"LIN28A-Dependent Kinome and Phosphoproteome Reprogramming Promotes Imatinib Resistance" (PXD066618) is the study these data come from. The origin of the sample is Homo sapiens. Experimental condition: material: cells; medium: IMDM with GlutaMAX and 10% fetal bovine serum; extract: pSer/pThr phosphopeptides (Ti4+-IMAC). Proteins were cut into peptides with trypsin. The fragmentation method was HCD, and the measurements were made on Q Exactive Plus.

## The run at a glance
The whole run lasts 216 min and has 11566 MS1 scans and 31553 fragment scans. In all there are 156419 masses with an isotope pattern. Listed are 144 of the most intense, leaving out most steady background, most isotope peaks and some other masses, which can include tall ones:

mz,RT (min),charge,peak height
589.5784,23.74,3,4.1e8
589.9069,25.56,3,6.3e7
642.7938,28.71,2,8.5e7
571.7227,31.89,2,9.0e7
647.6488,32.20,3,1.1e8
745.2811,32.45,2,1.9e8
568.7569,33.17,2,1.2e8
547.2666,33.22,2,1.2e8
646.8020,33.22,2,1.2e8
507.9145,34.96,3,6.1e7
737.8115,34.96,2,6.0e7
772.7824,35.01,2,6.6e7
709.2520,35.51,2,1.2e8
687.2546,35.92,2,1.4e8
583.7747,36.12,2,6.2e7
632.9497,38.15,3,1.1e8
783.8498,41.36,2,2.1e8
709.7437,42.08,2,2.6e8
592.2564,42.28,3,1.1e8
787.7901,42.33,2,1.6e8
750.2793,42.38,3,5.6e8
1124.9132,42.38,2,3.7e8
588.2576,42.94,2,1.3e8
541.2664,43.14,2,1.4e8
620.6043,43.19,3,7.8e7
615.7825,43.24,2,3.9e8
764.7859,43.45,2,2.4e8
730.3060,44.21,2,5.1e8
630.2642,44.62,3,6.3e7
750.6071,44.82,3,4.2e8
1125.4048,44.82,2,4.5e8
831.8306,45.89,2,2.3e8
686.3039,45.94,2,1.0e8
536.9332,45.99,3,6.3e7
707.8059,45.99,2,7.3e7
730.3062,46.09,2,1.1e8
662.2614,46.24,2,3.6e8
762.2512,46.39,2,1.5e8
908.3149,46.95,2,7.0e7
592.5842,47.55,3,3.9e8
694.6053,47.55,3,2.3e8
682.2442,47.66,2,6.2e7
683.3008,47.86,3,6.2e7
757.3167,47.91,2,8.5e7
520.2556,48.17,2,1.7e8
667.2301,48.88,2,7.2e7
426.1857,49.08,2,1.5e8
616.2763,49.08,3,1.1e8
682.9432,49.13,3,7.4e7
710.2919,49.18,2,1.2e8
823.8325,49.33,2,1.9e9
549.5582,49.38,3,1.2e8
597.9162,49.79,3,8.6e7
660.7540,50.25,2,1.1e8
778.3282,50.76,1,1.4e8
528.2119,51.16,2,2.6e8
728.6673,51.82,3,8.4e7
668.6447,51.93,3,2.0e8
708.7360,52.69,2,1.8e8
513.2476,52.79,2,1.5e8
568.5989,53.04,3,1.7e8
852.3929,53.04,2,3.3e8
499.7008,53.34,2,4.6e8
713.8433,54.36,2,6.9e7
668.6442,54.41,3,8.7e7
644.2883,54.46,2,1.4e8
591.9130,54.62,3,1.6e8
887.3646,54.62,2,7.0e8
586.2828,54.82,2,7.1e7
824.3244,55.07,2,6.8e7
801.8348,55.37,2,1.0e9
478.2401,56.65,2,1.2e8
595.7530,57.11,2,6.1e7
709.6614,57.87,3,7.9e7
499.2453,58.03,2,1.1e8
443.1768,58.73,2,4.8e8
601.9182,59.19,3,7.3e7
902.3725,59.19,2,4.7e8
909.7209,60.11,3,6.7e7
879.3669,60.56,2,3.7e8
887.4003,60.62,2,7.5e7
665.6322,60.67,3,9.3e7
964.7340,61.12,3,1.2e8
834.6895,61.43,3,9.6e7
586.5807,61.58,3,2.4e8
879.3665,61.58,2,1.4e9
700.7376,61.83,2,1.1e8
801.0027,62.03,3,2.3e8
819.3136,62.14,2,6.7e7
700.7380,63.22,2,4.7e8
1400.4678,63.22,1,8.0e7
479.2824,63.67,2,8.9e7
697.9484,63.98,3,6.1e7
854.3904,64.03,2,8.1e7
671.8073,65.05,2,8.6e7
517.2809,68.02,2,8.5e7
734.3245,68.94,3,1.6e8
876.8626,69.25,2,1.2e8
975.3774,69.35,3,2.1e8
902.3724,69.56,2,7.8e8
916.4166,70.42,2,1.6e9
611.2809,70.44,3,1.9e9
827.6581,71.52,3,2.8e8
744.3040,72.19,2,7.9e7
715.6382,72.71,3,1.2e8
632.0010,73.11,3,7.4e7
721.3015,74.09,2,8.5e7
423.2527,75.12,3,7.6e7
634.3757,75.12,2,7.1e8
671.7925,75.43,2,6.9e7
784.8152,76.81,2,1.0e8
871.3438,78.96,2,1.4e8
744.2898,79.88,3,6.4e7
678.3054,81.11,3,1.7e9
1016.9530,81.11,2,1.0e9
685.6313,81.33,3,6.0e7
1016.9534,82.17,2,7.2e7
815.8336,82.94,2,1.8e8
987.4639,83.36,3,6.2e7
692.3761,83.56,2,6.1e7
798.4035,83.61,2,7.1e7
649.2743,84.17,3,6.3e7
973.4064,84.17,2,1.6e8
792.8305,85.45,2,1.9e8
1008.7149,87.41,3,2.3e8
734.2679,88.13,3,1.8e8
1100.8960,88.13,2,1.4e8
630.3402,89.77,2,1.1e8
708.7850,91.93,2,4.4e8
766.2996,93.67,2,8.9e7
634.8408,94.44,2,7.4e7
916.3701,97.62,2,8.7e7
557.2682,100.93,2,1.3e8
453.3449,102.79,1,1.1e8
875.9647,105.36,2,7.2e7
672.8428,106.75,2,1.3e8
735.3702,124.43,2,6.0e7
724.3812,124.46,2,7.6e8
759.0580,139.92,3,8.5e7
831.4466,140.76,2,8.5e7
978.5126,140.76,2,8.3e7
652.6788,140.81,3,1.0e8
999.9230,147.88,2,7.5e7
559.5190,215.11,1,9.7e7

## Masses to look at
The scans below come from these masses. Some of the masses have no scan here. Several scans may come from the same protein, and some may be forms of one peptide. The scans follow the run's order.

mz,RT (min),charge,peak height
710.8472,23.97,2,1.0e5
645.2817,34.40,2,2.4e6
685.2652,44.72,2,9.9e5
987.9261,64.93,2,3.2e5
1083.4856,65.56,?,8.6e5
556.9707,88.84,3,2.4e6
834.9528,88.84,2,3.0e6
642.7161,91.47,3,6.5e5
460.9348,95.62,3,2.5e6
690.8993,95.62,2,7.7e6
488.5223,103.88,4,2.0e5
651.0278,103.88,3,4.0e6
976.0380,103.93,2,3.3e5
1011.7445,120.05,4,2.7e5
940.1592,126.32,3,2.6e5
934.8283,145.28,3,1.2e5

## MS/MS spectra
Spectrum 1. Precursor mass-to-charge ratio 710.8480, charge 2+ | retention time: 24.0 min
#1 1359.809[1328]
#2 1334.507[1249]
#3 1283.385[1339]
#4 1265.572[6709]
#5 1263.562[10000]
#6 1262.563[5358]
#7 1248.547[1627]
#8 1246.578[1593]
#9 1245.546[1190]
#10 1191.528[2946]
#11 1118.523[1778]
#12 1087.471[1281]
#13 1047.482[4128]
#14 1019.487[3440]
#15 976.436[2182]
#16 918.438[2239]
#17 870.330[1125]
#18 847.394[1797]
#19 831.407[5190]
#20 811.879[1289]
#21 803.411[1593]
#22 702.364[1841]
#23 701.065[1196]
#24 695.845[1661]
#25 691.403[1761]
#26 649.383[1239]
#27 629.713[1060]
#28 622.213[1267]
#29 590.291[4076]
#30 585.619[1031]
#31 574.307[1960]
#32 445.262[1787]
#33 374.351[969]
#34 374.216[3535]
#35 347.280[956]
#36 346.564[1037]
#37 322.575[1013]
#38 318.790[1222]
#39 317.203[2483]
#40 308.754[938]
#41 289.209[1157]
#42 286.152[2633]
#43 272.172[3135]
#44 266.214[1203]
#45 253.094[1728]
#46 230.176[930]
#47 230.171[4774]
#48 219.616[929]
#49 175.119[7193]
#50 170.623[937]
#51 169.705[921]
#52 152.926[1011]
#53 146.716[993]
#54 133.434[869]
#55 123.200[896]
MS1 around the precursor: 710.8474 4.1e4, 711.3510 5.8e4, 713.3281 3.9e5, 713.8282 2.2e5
Ions assigned:
* 175.119 = y1
* 230.171 = cleaved tag
* 286.152 = y2-17
* 289.209 = a1
* 317.203 = b1
* 374.216 = y3
* 445.262 = b2
* 574.307 = b3
* 590.291 = y5
* 702.364 = b4
* 803.411 = a5
* 831.407 = b5
* 847.394 = y7
* 918.438 = b6
* 976.436 = y8
* 1019.487 = a7
* 1047.482 = b7
* 1087.471 = y9-17
* 1118.523 = b8
* 1246.578 = b9
Peptide: [TMT6plex]-SQEQESEAQR, 99%
Source protein: Regulator of nonsense transcripts 3A (UPF3A, Q9H1J1)

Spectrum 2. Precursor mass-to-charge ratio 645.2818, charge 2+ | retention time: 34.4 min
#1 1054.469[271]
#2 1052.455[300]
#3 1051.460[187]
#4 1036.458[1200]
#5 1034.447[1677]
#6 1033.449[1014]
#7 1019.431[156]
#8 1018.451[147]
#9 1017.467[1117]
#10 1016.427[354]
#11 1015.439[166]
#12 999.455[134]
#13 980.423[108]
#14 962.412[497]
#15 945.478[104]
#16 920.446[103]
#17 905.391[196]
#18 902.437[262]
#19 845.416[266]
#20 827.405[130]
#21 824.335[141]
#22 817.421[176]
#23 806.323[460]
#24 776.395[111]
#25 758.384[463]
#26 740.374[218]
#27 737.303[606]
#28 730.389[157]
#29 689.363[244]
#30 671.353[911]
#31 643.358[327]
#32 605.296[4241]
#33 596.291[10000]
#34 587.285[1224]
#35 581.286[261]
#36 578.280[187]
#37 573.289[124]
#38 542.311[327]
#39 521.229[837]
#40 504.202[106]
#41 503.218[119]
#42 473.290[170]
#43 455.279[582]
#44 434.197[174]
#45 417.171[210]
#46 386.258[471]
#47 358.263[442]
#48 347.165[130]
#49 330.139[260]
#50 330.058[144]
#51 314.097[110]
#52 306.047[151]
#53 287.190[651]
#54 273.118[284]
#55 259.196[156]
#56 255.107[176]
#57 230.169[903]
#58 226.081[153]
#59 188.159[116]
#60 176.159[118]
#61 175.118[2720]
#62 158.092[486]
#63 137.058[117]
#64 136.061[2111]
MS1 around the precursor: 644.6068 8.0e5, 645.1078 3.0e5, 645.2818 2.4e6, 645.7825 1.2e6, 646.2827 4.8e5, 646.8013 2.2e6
Ions assigned:
* 158.092 = y1-17
* 175.118 = y1
* 230.169 = cleaved tag
* 259.196 = a1
* 273.118 = y2-17
* 287.190 = b1
* 330.139 = y3-17
* 347.165 = y3
* 358.263 = a2
* 386.258 = b2
* 417.171 = y4-17
* 434.197 = y4
* 455.279 = b3-98
* 503.218 = y5-18
* 504.202 = y5-17
* 521.229 = y5
* 542.311 = b4-98
* 596.291 = precursor-98^2+
* 671.353 = b5-98
* 737.303 = y7
* 758.384 = b6-98
* 806.323 = y8-98
* 845.416 = b7-98
* 902.437 = b8-98
* 905.391 = y9-98
* 1017.467 = b9-98
Peptide: [TMT6plex]-GVS[Phospho]SESSGDR, 90%; else [TMT6plex]-GVSS[Phospho]ESSGDR, 5%
Localization is not certain.
Source protein: Splicing factor 3B subunit 2 (SF3B2, Q13435)

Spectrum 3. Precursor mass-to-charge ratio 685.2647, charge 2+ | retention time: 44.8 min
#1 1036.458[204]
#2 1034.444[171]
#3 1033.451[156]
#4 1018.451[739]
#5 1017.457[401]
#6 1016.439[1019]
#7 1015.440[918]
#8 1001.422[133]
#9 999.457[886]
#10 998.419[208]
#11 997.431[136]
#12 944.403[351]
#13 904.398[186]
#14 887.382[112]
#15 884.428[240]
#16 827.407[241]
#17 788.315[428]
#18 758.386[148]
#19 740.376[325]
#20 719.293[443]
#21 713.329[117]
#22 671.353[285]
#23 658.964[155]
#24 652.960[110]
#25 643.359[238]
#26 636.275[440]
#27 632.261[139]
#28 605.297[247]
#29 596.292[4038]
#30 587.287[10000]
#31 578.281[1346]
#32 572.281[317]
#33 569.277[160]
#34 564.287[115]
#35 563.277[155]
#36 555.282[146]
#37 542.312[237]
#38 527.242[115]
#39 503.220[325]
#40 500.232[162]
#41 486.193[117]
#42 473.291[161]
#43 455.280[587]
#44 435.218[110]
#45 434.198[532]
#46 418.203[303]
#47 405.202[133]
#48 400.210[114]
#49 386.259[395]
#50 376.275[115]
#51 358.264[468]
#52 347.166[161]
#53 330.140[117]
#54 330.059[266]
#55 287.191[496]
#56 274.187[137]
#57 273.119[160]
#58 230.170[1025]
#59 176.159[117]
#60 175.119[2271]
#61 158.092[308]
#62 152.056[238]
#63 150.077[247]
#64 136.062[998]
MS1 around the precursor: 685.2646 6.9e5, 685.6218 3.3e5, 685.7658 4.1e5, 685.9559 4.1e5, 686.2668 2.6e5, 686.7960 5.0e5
Against scan 2, this peptide measures about 79.97 Da heavier. Shared peaks include that scan's b1, b2, y1, y3 and y4.
Ions assigned:
* 158.092 = y1-17
* 175.119 = y1
* 230.170 = cleaved tag
* 273.119 = y2-17
* 287.191 = b1
* 330.140 = y3-17
* 347.166 = y3
* 358.264 = a2
* 386.259 = b2
* 434.198 = y4
* 455.280 = b3-98
* 503.220 = y5-98
* 542.312 = b4-98
* 632.261 = y6-98
* 636.275 = precursor-98^2+
* 671.353 = b5-98
* 719.293 = y7-98
Peptide: [TMT6plex]-GVS[Phospho]SES[Phospho]SGDR, 60%; else [TMT6plex]-GVS[Phospho]SESS[Phospho]GDR, 30%; else [TMT6plex]-GVSS[Phospho]ES[Phospho]SGDR, 5%
Localization is not certain.
Source protein: Splicing factor 3B subunit 2 (SF3B2, Q13435)

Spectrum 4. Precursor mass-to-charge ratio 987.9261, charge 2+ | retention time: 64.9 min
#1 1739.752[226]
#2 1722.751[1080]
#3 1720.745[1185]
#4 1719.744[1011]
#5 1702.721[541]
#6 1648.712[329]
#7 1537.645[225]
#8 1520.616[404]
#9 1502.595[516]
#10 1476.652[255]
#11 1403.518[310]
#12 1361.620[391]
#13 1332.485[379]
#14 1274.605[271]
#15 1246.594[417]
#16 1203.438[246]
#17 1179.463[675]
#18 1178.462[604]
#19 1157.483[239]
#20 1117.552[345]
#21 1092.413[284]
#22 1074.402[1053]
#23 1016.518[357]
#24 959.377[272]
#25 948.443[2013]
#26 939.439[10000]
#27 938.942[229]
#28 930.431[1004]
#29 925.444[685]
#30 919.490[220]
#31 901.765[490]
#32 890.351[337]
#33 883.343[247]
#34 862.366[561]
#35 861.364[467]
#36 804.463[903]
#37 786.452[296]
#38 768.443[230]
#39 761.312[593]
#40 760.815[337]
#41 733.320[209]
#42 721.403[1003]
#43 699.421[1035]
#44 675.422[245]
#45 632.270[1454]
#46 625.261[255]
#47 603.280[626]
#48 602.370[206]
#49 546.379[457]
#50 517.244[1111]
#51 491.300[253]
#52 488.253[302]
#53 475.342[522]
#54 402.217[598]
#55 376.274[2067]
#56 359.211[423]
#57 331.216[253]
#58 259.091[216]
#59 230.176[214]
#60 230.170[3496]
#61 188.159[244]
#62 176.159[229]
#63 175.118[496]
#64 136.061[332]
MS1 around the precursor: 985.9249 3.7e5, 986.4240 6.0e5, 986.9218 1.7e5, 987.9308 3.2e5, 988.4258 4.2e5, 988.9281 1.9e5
Ions assigned: none made
Peptide: no confident match

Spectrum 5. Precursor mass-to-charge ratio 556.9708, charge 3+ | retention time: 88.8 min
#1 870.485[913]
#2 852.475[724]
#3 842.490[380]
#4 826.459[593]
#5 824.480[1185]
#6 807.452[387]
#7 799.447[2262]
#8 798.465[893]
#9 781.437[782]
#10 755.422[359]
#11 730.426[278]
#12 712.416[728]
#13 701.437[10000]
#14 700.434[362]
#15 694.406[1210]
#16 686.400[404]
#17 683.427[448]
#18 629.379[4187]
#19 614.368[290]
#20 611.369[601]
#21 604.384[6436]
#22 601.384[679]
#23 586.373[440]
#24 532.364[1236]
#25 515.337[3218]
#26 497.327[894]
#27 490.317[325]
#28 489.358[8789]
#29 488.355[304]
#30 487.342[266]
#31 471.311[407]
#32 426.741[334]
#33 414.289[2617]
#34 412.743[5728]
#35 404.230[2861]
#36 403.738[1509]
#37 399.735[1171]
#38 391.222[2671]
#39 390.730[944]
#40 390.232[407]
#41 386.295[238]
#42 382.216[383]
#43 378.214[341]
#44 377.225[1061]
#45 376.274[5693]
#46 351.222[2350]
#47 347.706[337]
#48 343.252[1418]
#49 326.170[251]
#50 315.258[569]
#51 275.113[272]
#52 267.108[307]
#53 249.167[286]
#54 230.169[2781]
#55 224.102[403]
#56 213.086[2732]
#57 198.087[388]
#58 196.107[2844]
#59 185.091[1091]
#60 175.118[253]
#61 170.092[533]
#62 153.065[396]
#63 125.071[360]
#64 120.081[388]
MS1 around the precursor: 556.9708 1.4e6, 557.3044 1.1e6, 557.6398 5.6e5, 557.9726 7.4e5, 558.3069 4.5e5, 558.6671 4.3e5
Ions assigned:
* 185.091 = internal PD-28
* 213.086 = internal PD
* 230.169 = cleaved tag
* 315.258 = a1
* 326.170 = internal PDL
* 343.252 = b1
* 351.222 = y4^2+
* 376.274 = y1
* 386.295 = a2
* 414.289 = b2
* 487.342 = a3
* 489.358 = y2
* 497.327 = b3-18
* 515.337 = b3
* 586.373 = y3-18
* 601.384 = a4
* 604.384 = y3
* 611.369 = b4-18
* 629.379 = b4
* 683.427 = y4-18
* 701.437 = y4
* 712.416 = b5-18
* 730.426 = b5
* 799.447 = b6-98
* 870.485 = b7-98
Peptide: [TMT6plex]-LATNTS[Phospho]APDLK[TMT6plex], 95%
Source protein: Microtubule-associated protein 4 (MAP4, P27816)

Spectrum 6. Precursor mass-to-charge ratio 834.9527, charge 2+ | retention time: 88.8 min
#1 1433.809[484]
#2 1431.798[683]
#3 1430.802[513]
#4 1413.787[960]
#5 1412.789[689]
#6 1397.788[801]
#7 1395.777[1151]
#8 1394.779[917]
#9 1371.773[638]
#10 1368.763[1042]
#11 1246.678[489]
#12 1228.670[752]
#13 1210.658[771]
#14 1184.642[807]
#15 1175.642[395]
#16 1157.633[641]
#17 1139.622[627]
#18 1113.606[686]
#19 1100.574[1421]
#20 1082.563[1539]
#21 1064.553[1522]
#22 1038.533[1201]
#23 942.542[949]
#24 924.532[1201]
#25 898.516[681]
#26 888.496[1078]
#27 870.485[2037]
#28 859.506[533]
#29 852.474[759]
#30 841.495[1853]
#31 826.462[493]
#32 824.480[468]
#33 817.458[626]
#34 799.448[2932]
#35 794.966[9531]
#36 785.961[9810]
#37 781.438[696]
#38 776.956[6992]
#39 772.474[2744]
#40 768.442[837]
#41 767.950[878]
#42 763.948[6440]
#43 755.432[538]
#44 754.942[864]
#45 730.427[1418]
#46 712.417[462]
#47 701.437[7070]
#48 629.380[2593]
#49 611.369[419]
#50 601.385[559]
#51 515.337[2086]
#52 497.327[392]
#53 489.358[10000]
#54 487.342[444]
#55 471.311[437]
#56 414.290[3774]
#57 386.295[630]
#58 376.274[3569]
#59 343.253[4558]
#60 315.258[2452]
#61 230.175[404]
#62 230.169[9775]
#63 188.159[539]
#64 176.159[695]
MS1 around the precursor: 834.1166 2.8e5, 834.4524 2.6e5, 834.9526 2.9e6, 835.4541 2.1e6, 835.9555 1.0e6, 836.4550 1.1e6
Same neutral mass as scan 5, in a different charge state and at about the same time. Recurring here: scan 5's b1, b2, b3, b4, b5, y1, y2 and y4.
Ions assigned:
* 230.169 = cleaved tag
* 315.258 = a1
* 343.253 = b1
* 376.274 = y1
* 386.295 = a2
* 414.290 = b2
* 487.342 = a3
* 489.358 = y2
* 497.327 = b3-18
* 515.337 = b3
* 601.385 = a4
* 611.369 = b4-18
* 629.380 = b4
* 701.437 = y4
* 712.417 = b5-18
* 730.427 = b5
* 772.474 = y5
* 785.961 = precursor-98^2+
* 799.448 = b6-98
* 841.495 = y6-98
* 870.485 = b7-98
* 942.542 = y7-98
* 1082.563 = b9-98
* 1157.633 = y9-98
* 1228.670 = y10-98
Peptide: [TMT6plex]-LATNTS[Phospho]APDLK[TMT6plex], 95%
Source protein: Microtubule-associated protein 4 (MAP4, P27816)

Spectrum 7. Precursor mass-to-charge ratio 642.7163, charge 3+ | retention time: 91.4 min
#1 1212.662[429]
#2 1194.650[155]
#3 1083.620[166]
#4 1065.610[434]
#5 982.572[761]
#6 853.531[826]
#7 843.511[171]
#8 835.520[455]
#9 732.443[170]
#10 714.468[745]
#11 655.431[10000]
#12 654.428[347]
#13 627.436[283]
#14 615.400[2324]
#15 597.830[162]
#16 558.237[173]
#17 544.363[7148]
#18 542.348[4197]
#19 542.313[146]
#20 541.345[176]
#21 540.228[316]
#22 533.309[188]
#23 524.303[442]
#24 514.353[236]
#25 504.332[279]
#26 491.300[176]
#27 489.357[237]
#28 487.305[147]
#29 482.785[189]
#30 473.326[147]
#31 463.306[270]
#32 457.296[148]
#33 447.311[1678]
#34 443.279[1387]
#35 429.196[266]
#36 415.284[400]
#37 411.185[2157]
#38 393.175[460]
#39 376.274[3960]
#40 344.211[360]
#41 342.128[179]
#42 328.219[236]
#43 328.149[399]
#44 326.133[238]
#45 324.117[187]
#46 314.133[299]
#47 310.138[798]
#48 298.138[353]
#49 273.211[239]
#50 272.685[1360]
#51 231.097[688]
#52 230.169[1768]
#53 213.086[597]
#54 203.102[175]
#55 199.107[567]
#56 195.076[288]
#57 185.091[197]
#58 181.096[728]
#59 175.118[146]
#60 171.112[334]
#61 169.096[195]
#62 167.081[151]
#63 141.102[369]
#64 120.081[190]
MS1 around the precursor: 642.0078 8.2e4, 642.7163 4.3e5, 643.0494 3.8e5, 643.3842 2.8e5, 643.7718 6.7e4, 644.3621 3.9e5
Ions assigned:
* 141.102 = internal AP-28
* 169.096 = internal AP
* 171.112 = internal VA
* 181.096 = internal PT-18
* 199.107 = internal PT
* 203.102 = internal TE-28
* 213.086 = internal TE-18
* 230.169 = cleaved tag
* 231.097 = internal TE
* 272.685 = y3^2+
* 310.138 = internal PTE-18
* 328.149 = internal PTE
* 344.211 = b1
* 376.274 = y1
* 415.284 = a2
* 429.196 = internal PTET
* 443.279 = b2
* 447.311 = y2
* 514.353 = a3
* 542.348 = b3
* 544.363 = y3
* 558.237 = internal PTETE
* 615.400 = y4
* 627.436 = a4
* 655.431 = b4
* 714.468 = y5
* 835.520 = b6-18
* 843.511 = y6
* 853.531 = b6
* 982.572 = b7
* 1065.610 = b8-18
* 1083.620 = b8
* 1194.650 = b9-18
* 1212.662 = b9
Peptide: [TMT6plex]-NVVLPTETEVAPAK[TMT6plex], 99%
Source protein: Microtubule-associated protein 4 (MAP4, P27816)

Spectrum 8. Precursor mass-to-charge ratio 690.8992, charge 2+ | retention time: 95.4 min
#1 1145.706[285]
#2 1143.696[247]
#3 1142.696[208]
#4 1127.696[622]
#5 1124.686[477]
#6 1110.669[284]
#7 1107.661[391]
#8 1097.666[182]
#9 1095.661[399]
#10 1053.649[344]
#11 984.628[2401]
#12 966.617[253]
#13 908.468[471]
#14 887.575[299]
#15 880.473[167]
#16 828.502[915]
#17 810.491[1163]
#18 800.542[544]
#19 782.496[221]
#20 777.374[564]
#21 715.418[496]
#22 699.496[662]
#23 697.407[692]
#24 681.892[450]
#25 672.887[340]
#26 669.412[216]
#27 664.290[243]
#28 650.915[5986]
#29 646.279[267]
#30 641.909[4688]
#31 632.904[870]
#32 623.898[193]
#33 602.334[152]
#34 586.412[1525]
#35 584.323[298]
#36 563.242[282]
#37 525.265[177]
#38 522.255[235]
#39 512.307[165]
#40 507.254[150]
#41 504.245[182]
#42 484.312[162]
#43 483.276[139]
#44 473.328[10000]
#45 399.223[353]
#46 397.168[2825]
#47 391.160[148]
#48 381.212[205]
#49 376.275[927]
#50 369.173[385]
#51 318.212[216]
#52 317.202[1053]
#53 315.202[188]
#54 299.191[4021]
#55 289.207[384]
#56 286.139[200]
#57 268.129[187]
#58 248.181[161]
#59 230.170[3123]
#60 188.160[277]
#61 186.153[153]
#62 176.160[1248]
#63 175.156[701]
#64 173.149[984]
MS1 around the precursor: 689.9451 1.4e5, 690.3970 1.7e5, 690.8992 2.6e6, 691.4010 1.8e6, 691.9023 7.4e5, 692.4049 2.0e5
Ions assigned:
* 230.170 = cleaved tag
* 268.129 = internal PST-18
* 286.139 = internal PST
* 369.173 = a1
* 376.275 = y1
* 397.168 = b1
* 399.223 = internal PSTL
* 473.328 = y2
* 483.276 = b3-98
* 512.307 = internal PSTLL
* 563.242 = b3-18
* 584.323 = b4-98
* 586.412 = y3
* 641.909 = precursor-98^2+
* 664.290 = b4-18
* 681.892 = precursor-18^2+
* 697.407 = b5-98
* 699.496 = y4
* 777.374 = b5-18
* 800.542 = y5
* 810.491 = b6-98
* 880.473 = a6
* 887.575 = y6
* 908.468 = b6
* 966.617 = y7-18
* 984.628 = y7
Peptide: [TMT6plex]-S[Phospho]PSTLLPK[TMT6plex], 99%
Source protein: Microtubule-associated protein 4 (MAP4, P27816)

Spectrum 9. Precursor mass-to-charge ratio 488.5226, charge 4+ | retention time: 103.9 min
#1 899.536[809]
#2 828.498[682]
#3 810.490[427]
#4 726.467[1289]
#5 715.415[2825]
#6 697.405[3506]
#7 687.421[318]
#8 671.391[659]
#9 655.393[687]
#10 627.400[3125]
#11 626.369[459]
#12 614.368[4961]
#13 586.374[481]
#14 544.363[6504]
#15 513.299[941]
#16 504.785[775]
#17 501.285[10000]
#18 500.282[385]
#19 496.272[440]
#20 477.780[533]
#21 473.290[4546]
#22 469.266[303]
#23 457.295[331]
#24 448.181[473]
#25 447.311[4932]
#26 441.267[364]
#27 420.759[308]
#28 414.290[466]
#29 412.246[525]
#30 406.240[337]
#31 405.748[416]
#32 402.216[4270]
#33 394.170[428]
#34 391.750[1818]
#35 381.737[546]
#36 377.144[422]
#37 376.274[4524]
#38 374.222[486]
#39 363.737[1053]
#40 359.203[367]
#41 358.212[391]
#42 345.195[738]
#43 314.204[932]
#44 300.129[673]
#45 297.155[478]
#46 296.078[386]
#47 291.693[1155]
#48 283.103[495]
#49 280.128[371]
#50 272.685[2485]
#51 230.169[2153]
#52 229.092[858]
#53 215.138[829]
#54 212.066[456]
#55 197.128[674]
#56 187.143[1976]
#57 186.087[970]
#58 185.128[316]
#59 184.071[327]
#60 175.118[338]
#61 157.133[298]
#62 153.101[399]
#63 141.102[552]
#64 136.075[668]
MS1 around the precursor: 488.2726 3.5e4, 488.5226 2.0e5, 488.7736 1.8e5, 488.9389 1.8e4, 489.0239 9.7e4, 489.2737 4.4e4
Ions assigned:
* 157.133 = internal LA-28
* 185.128 = internal LA
* 186.087 = internal AN
* 187.143 = internal LT-28
* 197.128 = internal LT-18
* 215.138 = internal LT
* 229.092 = internal NN
* 230.169 = cleaved tag
* 272.685 = y3^2+
* 300.129 = internal ANN
* 314.204 = y4-98^2+
* 345.195 = b1
* 363.737 = y5-98^2+
* 374.222 = a2
* 376.274 = y1
* 402.216 = b2
* 420.759 = y6-98^2+
* 447.311 = y2
* 473.290 = a3
* 477.780 = y7-98^2+
* 501.285 = b3
* 513.299 = y8-98^2+
* 544.363 = y3
* 586.374 = a4
* 614.368 = b4
* 627.400 = y4-98
* 687.421 = a5
* 697.405 = b5-18
* 715.415 = b5
* 726.467 = y5-98
* 810.490 = b6-18
* 828.498 = b6
* 899.536 = b7
Peptide: [TMT6plex]-DGVLTLANNVT[Phospho]PAK[TMT6plex], 99%
Source protein: Microtubule-associated protein 4 (MAP4, P27816)

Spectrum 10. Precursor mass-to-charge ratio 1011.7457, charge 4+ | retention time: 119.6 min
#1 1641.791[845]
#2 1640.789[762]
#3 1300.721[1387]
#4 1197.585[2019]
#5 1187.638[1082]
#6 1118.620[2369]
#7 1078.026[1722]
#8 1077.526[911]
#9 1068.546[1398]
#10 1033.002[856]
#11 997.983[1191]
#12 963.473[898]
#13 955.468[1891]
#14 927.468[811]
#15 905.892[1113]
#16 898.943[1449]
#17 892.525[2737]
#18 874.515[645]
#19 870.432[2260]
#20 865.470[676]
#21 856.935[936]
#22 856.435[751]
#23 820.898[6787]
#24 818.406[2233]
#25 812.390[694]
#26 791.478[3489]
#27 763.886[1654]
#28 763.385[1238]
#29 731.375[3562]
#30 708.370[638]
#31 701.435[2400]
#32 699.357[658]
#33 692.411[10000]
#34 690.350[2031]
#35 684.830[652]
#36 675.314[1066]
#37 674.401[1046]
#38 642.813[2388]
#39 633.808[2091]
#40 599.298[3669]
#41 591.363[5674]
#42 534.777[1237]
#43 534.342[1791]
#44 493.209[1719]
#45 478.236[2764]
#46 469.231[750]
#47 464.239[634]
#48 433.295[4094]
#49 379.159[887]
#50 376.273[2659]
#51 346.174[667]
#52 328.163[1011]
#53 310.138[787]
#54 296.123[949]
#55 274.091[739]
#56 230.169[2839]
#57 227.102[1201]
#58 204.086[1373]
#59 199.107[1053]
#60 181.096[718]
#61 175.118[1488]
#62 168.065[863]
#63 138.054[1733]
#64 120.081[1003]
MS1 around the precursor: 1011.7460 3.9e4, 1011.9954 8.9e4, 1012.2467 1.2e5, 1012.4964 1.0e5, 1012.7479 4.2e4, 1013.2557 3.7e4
Ions assigned:
* 120.081 = F immonium
* 181.096 = internal PT-18
* 199.107 = internal PT
* 227.102 = internal PE
* 230.169 = cleaved tag
* 328.163 = internal PTF-18
* 346.174 = internal PTF
* 376.273 = y1
* 433.295 = y2
* 469.231 = b7-18^2+
* 478.236 = b7^2+
* 493.209 = internal PTFM[Oxidation]
* 534.342 = y3
* 534.777 = b8^2+
* 591.363 = y4
* 599.298 = b9^2+
* 633.808 = b10-18^2+
* 642.813 = b10^2+
* 674.401 = y5-18
* 690.350 = b11-18^2+
* 692.411 = y5
* 699.357 = b11^2+
* 731.375 = b5
* 763.385 = b12^2+
* 763.886 = b12^2+ isotope
* 791.478 = y6
* 812.390 = b13-17^2+
* 818.406 = b6
* 820.898 = b13^2+
* 870.432 = b14^2+
* 874.515 = y7-18
* 892.525 = y7
* 898.943 = b15^2+
* 927.468 = a7
* 955.468 = b7
* 997.983 = b17-17^2+
* 1033.002 = b18-18^2+
* 1068.546 = b8
* 1077.526 = b19^2+
* 1078.026 = b19^2+ isotope
* 1118.620 = y9
* 1187.638 = y10-98
* 1197.585 = b9
* 1300.721 = y11-98
* 1640.789 = b13
* 1641.791 = b13 isotope
Peptide: [TMT6plex]-GISEDSHLESLQDVGQSAAPTFM[Oxidation]IS[Phospho]PETVTGTGK[TMT6plex], 95%
Source protein: Microtubule-associated protein 4 (MAP4, P27816)

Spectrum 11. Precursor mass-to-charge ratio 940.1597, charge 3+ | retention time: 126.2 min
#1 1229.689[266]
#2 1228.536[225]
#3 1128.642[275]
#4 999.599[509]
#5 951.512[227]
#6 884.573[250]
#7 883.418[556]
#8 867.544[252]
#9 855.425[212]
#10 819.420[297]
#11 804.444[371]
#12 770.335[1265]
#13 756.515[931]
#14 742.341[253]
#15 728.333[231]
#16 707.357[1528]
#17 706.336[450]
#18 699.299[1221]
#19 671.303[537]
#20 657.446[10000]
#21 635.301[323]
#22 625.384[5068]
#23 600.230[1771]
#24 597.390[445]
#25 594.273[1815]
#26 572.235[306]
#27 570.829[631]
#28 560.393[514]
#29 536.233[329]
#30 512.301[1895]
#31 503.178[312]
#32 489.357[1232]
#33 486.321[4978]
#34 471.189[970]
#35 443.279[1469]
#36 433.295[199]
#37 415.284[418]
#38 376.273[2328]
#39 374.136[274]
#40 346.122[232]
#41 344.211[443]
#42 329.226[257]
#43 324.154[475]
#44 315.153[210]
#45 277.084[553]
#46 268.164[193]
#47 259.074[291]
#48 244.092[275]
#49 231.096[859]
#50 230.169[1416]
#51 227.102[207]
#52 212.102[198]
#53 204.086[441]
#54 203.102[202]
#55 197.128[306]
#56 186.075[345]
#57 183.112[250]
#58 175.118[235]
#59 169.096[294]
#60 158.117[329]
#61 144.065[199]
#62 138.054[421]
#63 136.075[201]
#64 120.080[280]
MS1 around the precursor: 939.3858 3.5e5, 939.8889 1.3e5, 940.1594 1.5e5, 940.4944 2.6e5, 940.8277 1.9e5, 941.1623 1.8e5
Ions assigned:
* 169.096 = internal PA
* 197.128 = internal VP
* 203.102 = internal TE-28
* 227.102 = internal PE
* 230.169 = cleaved tag
* 231.096 = internal TE
* 244.092 = internal DQ
* 259.074 = internal EM[Oxidation]-18
* 268.164 = internal VPA
* 277.084 = internal EM[Oxidation]
* 324.154 = internal PPE
* 329.226 = y4^2+
* 344.211 = b1
* 346.122 = internal TED
* 374.136 = internal PEM[Oxidation]
* 376.273 = y1
* 415.284 = a2
* 443.279 = b2
* 471.189 = internal PPEM[Oxidation]
* 489.357 = y2
* 503.178 = internal PEM[Oxidation]E
* 560.393 = y3
* 594.273 = b3
* 600.230 = internal PPEM[Oxidation]E
* 657.446 = y4
* 699.299 = internal PPEM[Oxidation]EV
* 707.357 = b4
* 756.515 = y5
* 867.544 = y6-17
* 884.573 = y6
* 999.599 = y7
* 1128.642 = y8
* 1229.689 = y9
Peptide: [TMT6plex]-NVC[Trioxidation]LPPEM[Oxidation]EVALTEDQVPALK[TMT6plex], 90%
Source protein: Microtubule-associated protein 4 (MAP4, P27816)

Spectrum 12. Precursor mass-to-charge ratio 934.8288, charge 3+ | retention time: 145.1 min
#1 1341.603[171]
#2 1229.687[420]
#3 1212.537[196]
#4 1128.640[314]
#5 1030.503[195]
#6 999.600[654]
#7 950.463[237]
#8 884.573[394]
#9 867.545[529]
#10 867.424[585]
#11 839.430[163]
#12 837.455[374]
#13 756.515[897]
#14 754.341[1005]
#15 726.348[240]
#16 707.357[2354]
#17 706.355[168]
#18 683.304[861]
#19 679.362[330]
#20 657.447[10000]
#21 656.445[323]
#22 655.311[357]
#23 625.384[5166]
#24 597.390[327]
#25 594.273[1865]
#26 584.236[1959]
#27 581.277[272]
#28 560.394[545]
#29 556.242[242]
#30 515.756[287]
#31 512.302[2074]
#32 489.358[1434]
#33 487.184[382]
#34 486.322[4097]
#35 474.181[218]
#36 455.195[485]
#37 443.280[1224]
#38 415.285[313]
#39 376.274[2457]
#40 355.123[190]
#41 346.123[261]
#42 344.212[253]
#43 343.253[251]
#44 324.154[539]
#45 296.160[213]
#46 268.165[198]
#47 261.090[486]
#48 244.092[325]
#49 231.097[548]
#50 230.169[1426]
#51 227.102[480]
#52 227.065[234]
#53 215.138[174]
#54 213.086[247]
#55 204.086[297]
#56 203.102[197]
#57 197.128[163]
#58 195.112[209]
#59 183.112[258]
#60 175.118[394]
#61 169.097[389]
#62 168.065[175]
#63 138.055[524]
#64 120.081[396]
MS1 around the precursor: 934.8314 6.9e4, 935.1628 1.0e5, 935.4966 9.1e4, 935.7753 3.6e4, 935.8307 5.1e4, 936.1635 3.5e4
Relative to scan 11, this peptide measures about 15.99 Da lighter. The peaks in common include that scan's y2, y3, y4, y5, y6, y7, y8 and y9.
Ions assigned:
* 169.097 = internal PA
* 195.112 = internal PP
* 197.128 = internal VP
* 203.102 = internal TE-28
* 213.086 = internal TE-18
* 215.138 = internal LT
* 227.102 = internal PE
* 230.169 = cleaved tag
* 231.097 = internal TE
* 244.092 = internal DQ
* 261.090 = internal EM
* 268.165 = internal VPA
* 324.154 = internal PPE
* 344.212 = b1
* 346.123 = internal TED
* 376.274 = y1
* 415.285 = a2
* 443.280 = b2
* 455.195 = internal PPEM
* 474.181 = internal TEDQ
* 487.184 = internal PEME
* 489.358 = y2
* 560.394 = y3
* 584.236 = internal PPEME
* 594.273 = b3
* 657.447 = y4
* 679.362 = a4
* 683.304 = internal PPEMEV
* 707.357 = b4
* 756.515 = y5
* 867.545 = y6-17
* 884.573 = y6
* 999.600 = y7
* 1030.503 = b7
* 1128.640 = y8
* 1229.687 = y9
Peptide: [TMT6plex]-NVC[Trioxidation]LPPEMEVALTEDQVPALK[TMT6plex], 90%
Source protein: Microtubule-associated protein 4 (MAP4, P27816)

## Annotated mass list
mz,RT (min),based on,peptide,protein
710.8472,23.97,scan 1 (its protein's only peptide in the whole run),[TMT6plex]-SQEQESEAQR,UPF3A (rests on one peptide)
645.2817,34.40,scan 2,[TMT6plex]-GVS[Phospho]SESSGDR (site uncertain),SF3B2
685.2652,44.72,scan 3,[TMT6plex]-GVS[Phospho]SES[Phospho]SGDR (site uncertain),SF3B2
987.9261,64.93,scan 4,not assigned,-
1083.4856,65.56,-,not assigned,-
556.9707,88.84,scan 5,[TMT6plex]-LATNTS[Phospho]APDLK[TMT6plex],MAP4
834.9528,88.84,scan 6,[TMT6plex]-LATNTS[Phospho]APDLK[TMT6plex],MAP4
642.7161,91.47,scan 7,[TMT6plex]-NVVLPTETEVAPAK[TMT6plex],MAP4
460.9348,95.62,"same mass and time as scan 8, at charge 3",[TMT6plex]-S[Phospho]PSTLLPK[TMT6plex],MAP4
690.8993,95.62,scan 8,[TMT6plex]-S[Phospho]PSTLLPK[TMT6plex],MAP4
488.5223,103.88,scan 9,[TMT6plex]-DGVLTLANNVT[Phospho]PAK[TMT6plex],MAP4
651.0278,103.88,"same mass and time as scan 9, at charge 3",[TMT6plex]-DGVLTLANNVT[Phospho]PAK[TMT6plex],MAP4
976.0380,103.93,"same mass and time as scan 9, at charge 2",[TMT6plex]-DGVLTLANNVT[Phospho]PAK[TMT6plex],MAP4
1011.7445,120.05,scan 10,[TMT6plex]-GISEDSHLESLQDVGQSAAPTFM[Oxidation]IS[Phospho]PETVTGTGK[TMT6plex],MAP4
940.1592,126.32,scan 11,[TMT6plex]-NVC[Trioxidation]LPPEM[Oxidation]EVALTEDQVPALK[TMT6plex],MAP4
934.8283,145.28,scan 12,[TMT6plex]-NVC[Trioxidation]LPPEMEVALTEDQVPALK[TMT6plex],MAP4

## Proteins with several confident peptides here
- Scans 5, 6, 7, 8, 9, 10, 11 and 12: 6 peptides of Microtubule-associated protein 4 (MAP4, P27816). These scans cover residues 333-346, 533-553, 561-574, 600-633, 825-832 and 923-933 of its 1152 residues.